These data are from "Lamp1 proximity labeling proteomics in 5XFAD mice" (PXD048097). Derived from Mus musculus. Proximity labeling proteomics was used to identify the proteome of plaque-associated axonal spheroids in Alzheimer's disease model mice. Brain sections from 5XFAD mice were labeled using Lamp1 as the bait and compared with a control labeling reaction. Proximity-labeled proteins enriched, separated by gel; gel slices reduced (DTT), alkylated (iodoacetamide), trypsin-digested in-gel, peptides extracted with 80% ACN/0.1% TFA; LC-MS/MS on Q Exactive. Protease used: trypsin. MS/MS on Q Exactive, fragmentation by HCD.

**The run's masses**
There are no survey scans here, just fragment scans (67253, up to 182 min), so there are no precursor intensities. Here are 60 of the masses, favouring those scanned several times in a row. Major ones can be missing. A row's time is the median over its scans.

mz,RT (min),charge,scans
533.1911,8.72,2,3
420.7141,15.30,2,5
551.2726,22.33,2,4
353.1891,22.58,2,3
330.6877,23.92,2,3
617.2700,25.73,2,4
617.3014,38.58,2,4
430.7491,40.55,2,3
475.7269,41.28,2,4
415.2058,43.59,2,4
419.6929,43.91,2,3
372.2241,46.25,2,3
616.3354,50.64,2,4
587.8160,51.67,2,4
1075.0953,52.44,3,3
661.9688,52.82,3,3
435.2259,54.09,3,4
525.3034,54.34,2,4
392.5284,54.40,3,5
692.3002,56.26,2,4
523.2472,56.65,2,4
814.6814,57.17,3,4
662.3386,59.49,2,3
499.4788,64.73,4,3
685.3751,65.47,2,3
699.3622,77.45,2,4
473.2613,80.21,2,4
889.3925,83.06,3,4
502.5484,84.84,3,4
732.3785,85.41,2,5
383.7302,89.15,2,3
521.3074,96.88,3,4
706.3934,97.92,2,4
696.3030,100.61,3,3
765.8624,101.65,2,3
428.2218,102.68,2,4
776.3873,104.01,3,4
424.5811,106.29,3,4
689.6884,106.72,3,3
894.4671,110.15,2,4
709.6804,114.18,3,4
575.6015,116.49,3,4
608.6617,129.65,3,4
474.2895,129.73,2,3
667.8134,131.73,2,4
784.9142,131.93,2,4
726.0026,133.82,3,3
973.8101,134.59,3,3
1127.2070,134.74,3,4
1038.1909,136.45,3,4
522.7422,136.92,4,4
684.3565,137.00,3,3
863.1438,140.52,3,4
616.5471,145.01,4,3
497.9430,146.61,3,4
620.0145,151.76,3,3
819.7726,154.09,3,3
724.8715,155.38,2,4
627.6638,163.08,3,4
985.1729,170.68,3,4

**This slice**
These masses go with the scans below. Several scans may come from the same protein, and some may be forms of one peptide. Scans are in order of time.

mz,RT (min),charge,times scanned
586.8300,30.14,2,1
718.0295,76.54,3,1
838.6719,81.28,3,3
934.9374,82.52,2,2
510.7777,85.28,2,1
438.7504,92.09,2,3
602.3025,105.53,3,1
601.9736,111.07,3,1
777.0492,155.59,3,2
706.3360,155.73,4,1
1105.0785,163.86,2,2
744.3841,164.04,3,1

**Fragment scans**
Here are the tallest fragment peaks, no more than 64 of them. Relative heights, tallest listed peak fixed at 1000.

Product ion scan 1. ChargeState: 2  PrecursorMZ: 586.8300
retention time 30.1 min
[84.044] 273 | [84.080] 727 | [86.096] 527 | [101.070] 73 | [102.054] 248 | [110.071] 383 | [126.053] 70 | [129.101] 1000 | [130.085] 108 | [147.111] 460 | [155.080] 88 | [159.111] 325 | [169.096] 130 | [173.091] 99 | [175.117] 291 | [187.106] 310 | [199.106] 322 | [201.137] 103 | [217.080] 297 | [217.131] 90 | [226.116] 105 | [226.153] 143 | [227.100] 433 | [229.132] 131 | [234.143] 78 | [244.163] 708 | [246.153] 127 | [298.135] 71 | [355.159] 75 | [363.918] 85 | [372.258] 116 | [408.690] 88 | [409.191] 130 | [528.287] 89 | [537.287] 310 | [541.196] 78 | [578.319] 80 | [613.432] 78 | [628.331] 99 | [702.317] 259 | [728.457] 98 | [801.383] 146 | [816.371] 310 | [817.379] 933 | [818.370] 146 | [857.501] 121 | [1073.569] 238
Best hit: VSEEDKLKPK
Chance of being right: 99%
From: Probable leucine--tRNA ligase, mitochondrial (Lars2, Q8VDC0)
Matched peaks: y1-H2O 129.101, imm. K-NH3 84.080, y2 244.163, imm. L/I 86.096, y1 147.111, a2 159.111, b2 187.106, y9^2 537.287, imm. E-H2O 84.044, imm. E 102.054, y9 1073.569, b7 801.383, y2-H2O 226.153, b2-H2O 169.096, y7 857.501, y3 372.258, y1-NH3 130.085, y6 728.457, y9-H2O^2 528.287, y5 613.432, b3-H2O 298.135

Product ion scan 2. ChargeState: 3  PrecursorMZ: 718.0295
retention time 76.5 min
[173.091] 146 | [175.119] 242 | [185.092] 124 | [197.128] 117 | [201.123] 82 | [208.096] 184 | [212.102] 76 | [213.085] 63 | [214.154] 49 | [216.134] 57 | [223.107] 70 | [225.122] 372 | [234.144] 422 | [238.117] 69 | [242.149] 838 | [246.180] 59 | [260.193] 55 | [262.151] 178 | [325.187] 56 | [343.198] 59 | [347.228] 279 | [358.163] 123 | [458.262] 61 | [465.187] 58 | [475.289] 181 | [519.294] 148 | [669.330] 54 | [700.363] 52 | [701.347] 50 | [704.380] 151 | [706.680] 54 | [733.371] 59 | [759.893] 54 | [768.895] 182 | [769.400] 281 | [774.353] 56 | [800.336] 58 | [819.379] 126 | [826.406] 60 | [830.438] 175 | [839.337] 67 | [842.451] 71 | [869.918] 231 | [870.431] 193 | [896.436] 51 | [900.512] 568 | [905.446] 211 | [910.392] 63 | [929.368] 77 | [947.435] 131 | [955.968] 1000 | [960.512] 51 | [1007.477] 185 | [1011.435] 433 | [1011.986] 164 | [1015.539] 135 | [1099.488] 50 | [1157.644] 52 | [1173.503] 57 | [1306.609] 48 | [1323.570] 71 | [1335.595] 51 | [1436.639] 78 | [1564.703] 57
Best hit: LQTASDESYK(me)DPTNIQLSK
Chance of being right: 90%
From: a variant or close relative of Spectrin alpha chain, non-erythrocytic 1 (Sptan1, P16546)
Matched peaks: y17^2 955.968, b2 242.149, y8 900.512, y2 234.144, b2-NH3 225.122, y13^2 13C 769.400, y3 347.228, y15^2 869.918, y16^2 905.446, y13^2 768.895, y4 475.289, y12^2 704.380, int. TA 173.091, y9 1015.539, int. DP-CO 185.092, int. LS 201.123, int. DP 213.085, y4-NH3 458.262, y14^2 826.406, b3 343.198, b14 1564.703, y2-H2O 216.134, b3-H2O 325.187, b14-NH3^2 774.353, y13-H2O^2 759.893, y10 1157.644, y16-H2O^2 896.436, a2 214.154

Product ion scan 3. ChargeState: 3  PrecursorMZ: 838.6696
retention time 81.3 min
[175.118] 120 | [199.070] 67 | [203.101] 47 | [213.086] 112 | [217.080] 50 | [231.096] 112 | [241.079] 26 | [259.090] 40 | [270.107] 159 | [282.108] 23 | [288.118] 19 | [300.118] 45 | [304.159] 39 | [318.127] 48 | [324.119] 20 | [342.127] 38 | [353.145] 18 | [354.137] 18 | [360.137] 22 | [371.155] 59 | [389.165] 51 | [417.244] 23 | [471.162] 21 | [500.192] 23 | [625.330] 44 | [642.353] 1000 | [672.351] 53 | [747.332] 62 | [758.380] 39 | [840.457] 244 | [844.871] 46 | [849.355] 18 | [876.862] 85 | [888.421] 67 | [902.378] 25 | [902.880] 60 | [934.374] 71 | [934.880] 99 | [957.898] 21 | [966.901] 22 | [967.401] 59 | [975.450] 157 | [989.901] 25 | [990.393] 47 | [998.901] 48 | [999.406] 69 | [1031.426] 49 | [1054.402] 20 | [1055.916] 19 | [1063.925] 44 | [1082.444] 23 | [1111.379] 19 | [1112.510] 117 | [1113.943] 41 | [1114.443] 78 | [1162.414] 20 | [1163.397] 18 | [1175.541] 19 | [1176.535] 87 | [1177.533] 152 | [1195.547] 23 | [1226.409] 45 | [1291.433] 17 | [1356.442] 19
Best hit: ASETEEN(deam)GSDSFM(ox)HSMDPQLER
Chance of being right: 98%
From: Dynamin-1 (Dnm1, P39053)
Matched peaks: y5 642.353, b3-H2O 270.107, y8 975.450, y1 175.118, y9 1112.510, int. DP 213.086, int. ET 231.096, y16^2 13C 934.880, y15^2 876.862, y19^2 13C 1114.443, y16^2 934.374, y17^2 13C 999.406, y7 888.421, int. SE-H2O 199.070, y12^2 747.332, b4-H2O 371.155, b4 389.165, int. SE 217.080, y17^2 998.901, int. SET 318.127, int. ET-CO 203.101, y17-NH3^2 990.393, y15-CH4SO^2 844.871, int. SET-H2O 300.118, y5-NH3 625.330, y19^2 1113.943, int. EE 259.090, y2 304.159, int. ETE-H2O 342.127, int. EE-H2O 241.079, y17-H2O^2 989.901, y16-CH4SO^2 902.378, y10-CH4SO 1195.547, b5-H2O 500.192, y3 417.244, y17-CH4SO^2 966.901, int. ETE 360.137, int. HSMD 471.162, b3 288.118

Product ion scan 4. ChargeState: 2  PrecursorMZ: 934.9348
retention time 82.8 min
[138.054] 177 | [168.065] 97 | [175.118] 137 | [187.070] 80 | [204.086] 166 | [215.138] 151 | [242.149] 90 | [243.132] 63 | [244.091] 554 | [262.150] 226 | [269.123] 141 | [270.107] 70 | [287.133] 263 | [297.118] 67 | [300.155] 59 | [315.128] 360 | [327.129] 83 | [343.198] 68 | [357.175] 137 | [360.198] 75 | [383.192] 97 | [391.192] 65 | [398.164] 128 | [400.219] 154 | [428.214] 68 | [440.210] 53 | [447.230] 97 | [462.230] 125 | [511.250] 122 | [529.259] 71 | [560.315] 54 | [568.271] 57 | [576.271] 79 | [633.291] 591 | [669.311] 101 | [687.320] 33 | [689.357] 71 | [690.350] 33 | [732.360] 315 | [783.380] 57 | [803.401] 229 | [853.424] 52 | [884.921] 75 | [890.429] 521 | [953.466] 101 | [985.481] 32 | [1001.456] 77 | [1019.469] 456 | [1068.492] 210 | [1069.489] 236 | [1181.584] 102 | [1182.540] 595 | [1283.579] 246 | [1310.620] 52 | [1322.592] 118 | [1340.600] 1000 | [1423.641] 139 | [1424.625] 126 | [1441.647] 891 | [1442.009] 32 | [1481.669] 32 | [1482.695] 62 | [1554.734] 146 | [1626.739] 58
Best hit: IEGSGDQ(deam)IDTYELSGGAR
Chance of being right: 55%
Other contenders: IEGSGDQIDTYELSGGAR picked at isotope +1 (35%)
The 1 Da shift has two readings: isotope or deamidation.
From: Dynamin-1 (Dnm1, P39053)
Matched peaks under the best match: y10 13C 1069.489, y10 1068.492, a2 215.138, y1 175.118, y11 1181.584, y9 953.466, y5 447.230, y4 360.198, y7 689.357, b2 243.132, b3 300.155, y6 560.315, y12 1310.620

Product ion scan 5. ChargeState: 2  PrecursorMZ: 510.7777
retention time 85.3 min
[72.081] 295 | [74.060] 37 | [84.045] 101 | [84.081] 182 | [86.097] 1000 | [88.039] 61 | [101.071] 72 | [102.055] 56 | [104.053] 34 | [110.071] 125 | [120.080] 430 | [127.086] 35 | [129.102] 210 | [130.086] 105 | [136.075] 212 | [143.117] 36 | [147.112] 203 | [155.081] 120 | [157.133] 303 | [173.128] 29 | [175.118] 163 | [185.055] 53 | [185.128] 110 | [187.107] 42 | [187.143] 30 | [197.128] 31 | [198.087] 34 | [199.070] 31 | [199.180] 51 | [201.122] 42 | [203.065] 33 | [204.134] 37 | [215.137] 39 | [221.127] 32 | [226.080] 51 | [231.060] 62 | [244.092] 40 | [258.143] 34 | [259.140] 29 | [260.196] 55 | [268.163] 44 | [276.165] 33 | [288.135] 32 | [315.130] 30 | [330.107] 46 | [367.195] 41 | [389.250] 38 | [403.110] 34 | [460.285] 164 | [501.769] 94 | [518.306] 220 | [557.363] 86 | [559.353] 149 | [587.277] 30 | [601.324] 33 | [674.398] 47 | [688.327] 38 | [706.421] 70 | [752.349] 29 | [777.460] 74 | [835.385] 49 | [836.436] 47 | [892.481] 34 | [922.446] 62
Best hit: QDAFVALTR
Chance of being right: 99%
From: Probable leucine--tRNA ligase, mitochondrial (Lars2, Q8VDC0)
Matched peaks: imm. L/I 86.097, imm. F 120.080, int. AL-CO 157.133, imm. V 72.081, y4 460.285, y1 175.118, y5 559.353, int. AL 185.128, imm. Q-NH3 84.045, parent-H2O^2 501.769, y7 777.460, a1 101.071, y6 706.421, imm. D 88.039, b2-H2O 226.080, b2 244.092, int. LT 215.137, y3 389.250, imm. T 74.060, y8 892.481, y2 276.165, int. LT-H2O 197.128, b3 315.130, int. LT-CO 187.143, y2-NH3 259.140

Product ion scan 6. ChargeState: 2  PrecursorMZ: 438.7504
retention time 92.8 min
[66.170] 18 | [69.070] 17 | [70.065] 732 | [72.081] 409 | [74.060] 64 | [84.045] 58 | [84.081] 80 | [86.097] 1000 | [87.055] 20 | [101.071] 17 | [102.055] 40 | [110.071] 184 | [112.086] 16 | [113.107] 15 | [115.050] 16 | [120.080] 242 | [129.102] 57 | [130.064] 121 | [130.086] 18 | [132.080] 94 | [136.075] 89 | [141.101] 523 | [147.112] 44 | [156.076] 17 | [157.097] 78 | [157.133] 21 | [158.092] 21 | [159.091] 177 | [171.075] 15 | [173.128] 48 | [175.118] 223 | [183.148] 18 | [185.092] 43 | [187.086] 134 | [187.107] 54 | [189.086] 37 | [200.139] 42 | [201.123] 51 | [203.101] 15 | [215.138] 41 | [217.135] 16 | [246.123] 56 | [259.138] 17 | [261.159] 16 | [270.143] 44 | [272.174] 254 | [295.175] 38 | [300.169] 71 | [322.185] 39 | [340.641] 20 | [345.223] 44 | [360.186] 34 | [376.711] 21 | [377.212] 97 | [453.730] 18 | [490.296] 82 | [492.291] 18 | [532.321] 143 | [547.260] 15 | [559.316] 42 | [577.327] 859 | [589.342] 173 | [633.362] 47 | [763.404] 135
Best hit: LWSLTTR
Chance of being right: 99%
From: Probable leucine--tRNA ligase, mitochondrial (Lars2, Q8VDC0)
Matched peaks: imm. L/I 86.097, y5 577.327, a2 272.174, y1 175.118, imm. W 159.091, y6 763.404, y3 377.212, y4 490.296, b2 300.169, imm. T 74.060, int. SL 201.123, int. SL-CO 173.128, int. TT-H2O 185.092, y5-H2O 559.316, int. LT 215.138, y3-NH3 360.186, y1-NH3 158.092, y2-NH3 259.138, imm. R-NH3 112.086, int. TT 203.101

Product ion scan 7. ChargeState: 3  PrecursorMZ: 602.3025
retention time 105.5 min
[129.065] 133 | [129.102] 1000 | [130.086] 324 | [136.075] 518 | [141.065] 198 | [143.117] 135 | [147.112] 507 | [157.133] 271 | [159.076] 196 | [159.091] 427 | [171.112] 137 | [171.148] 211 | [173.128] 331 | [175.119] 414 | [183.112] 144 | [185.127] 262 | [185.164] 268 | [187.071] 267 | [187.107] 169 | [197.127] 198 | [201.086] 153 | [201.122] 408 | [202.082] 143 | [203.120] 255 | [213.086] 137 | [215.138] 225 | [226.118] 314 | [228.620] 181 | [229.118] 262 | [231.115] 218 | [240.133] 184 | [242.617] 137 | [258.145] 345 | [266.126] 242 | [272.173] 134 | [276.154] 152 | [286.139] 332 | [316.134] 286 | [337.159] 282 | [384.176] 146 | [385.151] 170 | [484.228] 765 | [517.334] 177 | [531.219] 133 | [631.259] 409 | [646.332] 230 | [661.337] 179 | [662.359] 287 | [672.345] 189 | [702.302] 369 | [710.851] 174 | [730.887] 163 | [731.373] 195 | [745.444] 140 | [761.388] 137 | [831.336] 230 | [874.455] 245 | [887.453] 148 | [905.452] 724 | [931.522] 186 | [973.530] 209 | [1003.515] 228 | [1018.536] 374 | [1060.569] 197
Best hit: ADVVESWIGEKEN(deam)SLK
Chance of being right: 80%
From: Spectrin alpha chain, non-erythrocytic 1 (Sptan1, P16546), if the peptide is right
Matched peaks: y1-H2O 129.102, y8 905.452, y1 147.112, imm. W 159.091, y9 1018.536, a3 258.145, b3 286.139, y1-NH3 130.086, b2 187.071, y11^2 646.332, a2 159.076, y12^2 710.851, y8-H2O 887.453

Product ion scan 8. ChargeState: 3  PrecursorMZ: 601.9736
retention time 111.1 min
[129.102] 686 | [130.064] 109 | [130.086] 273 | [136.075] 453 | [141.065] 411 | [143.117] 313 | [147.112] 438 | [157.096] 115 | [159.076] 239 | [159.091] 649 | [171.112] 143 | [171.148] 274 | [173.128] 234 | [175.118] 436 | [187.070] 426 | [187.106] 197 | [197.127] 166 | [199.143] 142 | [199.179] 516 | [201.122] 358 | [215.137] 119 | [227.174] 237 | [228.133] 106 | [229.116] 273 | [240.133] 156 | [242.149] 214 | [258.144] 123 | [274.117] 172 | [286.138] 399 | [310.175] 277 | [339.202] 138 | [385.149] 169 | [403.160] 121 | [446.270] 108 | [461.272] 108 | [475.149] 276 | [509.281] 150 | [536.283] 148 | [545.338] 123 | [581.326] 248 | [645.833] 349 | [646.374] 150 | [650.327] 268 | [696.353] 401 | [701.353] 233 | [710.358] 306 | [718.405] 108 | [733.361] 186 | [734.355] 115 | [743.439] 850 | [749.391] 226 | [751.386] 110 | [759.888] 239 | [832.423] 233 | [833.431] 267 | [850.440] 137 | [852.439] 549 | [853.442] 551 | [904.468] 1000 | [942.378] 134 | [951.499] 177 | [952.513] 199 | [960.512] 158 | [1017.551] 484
Best hit: ADVVESWIGEKENSLK
Chance of being right: 99%
From: Spectrin alpha chain, non-erythrocytic 1 (Sptan1, P16546)
Matched peaks: y8 904.468, y1-H2O 129.102, imm. W 159.091, y9 1017.551, y1 147.112, b2 187.070, b3 286.138, y11^2 645.833, y12^2 710.358, y1-NH3 130.086, a2 159.076, y13^2 759.888, y12-H2O^2 701.353, int. ESW-H2O 385.149, y9^2 509.281, a3 258.144, int. ESW 403.160, y6 718.405, y4 461.272

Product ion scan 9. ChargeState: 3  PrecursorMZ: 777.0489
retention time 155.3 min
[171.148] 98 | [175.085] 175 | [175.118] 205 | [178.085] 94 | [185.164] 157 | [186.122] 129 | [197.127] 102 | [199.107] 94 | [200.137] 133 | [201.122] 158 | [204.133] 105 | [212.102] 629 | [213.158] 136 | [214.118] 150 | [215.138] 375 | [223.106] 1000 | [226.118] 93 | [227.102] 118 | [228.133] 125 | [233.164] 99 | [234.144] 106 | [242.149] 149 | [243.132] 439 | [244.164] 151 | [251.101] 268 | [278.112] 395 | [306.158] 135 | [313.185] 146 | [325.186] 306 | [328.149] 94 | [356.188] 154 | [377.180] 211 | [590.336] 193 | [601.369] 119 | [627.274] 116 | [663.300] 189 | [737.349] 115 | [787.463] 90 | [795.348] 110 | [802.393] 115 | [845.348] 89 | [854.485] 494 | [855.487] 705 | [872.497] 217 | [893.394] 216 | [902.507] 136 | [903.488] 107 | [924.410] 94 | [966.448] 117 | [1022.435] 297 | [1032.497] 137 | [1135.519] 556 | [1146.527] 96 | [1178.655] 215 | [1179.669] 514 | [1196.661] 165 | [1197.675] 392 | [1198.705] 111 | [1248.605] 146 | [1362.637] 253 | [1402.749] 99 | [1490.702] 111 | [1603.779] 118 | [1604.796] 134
Best hit: SYYNVVLQNILETEHEYSK
Chance of being right: 99%
From: Rho guanine nucleotide exchange factor 7 (Arhgef7, Q9ES28)
Matched peaks: a2 223.106, y9 1135.519, y8 1022.435, b2 251.101, y11 1362.637, y7 893.394, int. YNV 377.180, y5 663.300, int. LQN 356.188, int. NVV 313.185, y10 1248.605, y13 13C 1604.796, y13 1603.779, b5 627.274, y12-NH3^2 737.349, y13^2 802.393, y12 1490.702, y2 234.144, y3^2 199.107

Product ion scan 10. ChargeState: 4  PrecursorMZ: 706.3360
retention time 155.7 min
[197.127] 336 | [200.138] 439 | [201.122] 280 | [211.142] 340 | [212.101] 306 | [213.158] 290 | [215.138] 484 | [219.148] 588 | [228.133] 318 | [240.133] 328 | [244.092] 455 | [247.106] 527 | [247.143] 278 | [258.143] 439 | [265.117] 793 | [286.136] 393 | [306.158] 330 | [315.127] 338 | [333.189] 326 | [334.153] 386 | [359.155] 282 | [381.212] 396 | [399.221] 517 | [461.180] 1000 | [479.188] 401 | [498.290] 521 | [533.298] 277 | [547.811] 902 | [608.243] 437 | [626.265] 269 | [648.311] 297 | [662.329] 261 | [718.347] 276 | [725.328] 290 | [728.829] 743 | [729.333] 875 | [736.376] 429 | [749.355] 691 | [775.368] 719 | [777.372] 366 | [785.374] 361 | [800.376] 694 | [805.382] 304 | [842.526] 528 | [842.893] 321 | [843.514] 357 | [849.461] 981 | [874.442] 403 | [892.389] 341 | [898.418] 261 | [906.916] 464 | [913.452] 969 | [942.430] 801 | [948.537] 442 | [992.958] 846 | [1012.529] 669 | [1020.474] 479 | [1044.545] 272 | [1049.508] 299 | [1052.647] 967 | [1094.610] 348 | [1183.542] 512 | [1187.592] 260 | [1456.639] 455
Best hit: EYWFVLTAENLSWYKDDEEKEK
Chance of being right: 99%
From: Dynamin-1 (Dnm1, P39053)
Matched peaks: b3-H2O 461.180, y11^2 13C 729.333, y16^2 992.958, y15^2 942.430, a2 265.117, y11^2 728.829, y9 1183.542, y8 1020.474, y14^2 906.916, y11 1456.639, y2-H2O 258.143, b4-H2O 608.243, b3 479.188, y6 777.372, y12^2 785.374, y7 892.389, int. AEN 315.127, y17^2 1049.508, b5 725.328, int. KDD 359.155, y4 533.298, b4 626.265, y21^3 898.418, y5 662.329

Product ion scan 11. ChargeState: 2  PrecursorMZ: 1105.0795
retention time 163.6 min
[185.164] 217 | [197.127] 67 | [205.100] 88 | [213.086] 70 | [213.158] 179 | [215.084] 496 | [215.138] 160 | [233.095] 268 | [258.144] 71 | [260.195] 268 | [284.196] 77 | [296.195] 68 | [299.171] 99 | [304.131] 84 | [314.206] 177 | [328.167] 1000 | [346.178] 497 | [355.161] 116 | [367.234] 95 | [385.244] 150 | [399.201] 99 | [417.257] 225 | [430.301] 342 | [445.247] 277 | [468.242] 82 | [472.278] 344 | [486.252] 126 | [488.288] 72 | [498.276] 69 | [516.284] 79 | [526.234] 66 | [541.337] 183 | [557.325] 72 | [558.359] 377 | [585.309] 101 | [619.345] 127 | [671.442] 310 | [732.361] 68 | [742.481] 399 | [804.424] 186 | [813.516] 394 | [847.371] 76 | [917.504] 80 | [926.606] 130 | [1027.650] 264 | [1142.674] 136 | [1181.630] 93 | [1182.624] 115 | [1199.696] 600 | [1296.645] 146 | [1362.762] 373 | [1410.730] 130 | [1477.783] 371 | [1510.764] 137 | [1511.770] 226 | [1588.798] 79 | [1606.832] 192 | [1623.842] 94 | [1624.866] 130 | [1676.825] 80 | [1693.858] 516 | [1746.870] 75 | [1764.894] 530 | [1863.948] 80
Best hit: MTLVASEDYGDTLAAIQGLLK
Chance of being right: 99%
From: Spectrin alpha chain, non-erythrocytic 1 (Sptan1, P16546)
Matched peaks: b3-H2O 328.167, y12 1199.696, y17 1764.894, y16 1693.858, b3 346.178, b2-H2O 215.084, y7 742.481, y8 813.516, y5 558.359, y13 1362.762, y14 1477.783, y4 430.301, y6 671.442, b4 445.247, y2 260.195, b2 233.095, y10 1027.650, int. LV-CO 185.164, y15 1606.832, y5-NH3 541.337, int. LV 213.158, int. TLV 314.206, int. TL 215.138, int. TLVA 385.244, y11 1142.674, y9 926.606, b6-H2O 585.309, int. IQG 299.171, a2 205.100, y16-NH3 1676.825, y18 1863.948, b5 516.284, int. LVA 284.196, y17-H2O 1746.870, a5 488.288, int. VAS 258.144, b5-H2O 498.276, b7 732.361, int. TLV-H2O 296.195, int. TL-H2O 197.127

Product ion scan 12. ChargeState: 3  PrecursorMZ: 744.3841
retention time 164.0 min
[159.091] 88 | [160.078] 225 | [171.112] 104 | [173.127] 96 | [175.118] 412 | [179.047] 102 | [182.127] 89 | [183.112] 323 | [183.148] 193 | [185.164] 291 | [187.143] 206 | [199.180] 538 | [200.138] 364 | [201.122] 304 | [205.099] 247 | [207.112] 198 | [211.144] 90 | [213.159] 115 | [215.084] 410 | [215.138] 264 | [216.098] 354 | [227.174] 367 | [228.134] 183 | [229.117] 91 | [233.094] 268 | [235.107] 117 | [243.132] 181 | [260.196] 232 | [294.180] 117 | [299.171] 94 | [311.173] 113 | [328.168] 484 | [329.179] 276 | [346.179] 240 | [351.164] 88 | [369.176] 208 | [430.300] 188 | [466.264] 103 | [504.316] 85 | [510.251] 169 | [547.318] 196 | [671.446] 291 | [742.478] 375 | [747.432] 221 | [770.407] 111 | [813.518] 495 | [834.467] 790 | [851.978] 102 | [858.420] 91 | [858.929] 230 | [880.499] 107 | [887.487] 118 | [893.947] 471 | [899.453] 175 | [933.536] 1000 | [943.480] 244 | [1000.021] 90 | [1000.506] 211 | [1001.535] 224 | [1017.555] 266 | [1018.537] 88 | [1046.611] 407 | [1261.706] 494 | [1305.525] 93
Against scan 11, the neutral mass is about 21.99 Da heavier. Shared peaks include scan 11's b2, b3, y2, y4, y6, y7 and y8.
Best hit: MTLVASEDYGDTLAAIQGLLK with a sodium ion in place of a proton (+21.982 Da); the site is not settled
Chance of being right: 90%
From: Spectrin alpha chain, non-erythrocytic 1 (Sptan1, P16546)
Matched peaks: y8 813.518, b3-H2O 328.168, y17^2 893.947, b2-H2O 215.084, y7 742.478, y6 671.446, b2 233.094, a2 205.099, y18^2 943.480, b3 346.179, y2 260.196, y3^2 187.143, y4 430.300, int. IQG 299.171, b12 1305.525, y16^2 858.420, y19^2 1000.021

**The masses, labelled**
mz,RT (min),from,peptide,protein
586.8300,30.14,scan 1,VSEEDKLKPK,Lars2
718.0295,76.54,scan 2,LQTASDESYK(me)DPTNIQLSK,a variant or close relative of Sptan1
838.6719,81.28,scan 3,ASETEEN(deam)GSDSFM(ox)HSMDPQLER,Dnm1
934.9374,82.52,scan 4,IEGSGDQ(deam)IDTYELSGGAR (uncertain),Dnm1
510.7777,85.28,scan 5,QDAFVALTR,Lars2
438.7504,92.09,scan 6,LWSLTTR,Lars2
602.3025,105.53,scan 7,ADVVESWIGEKEN(deam)SLK (uncertain),"Sptan1, if the peptide is right"
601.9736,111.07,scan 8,ADVVESWIGEKENSLK,Sptan1
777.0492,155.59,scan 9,SYYNVVLQNILETEHEYSK,Arhgef7
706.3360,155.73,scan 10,EYWFVLTAENLSWYKDDEEKEK,Dnm1
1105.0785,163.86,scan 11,MTLVASEDYGDTLAAIQGLLK,Sptan1
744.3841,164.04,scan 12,"MTLVASEDYGDTLAAIQGLLK and a sodium ion in place of a proton (+21.982 Da), position not fixed by the fragments",Sptan1

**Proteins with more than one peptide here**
- Scans 1, 5 and 6: 3 peptides of Probable leucine--tRNA ligase, mitochondrial (Lars2, Q8VDC0). These scans cover residues 73-82, 419-427 and 694-700 of its 902 residues.
- Scans 2, 8, 11 and 12: 3 peptides of Spectrin alpha chain, non-erythrocytic 1 (Sptan1, P16546) or of its close relatives. Scan 7 may belong here too.
- Scans 3, 4 and 10: 3 peptides of Dynamin-1 (Dnm1, P39053). These scans cover residues 344-361, 540-561 and 636-657 of its 867 residues.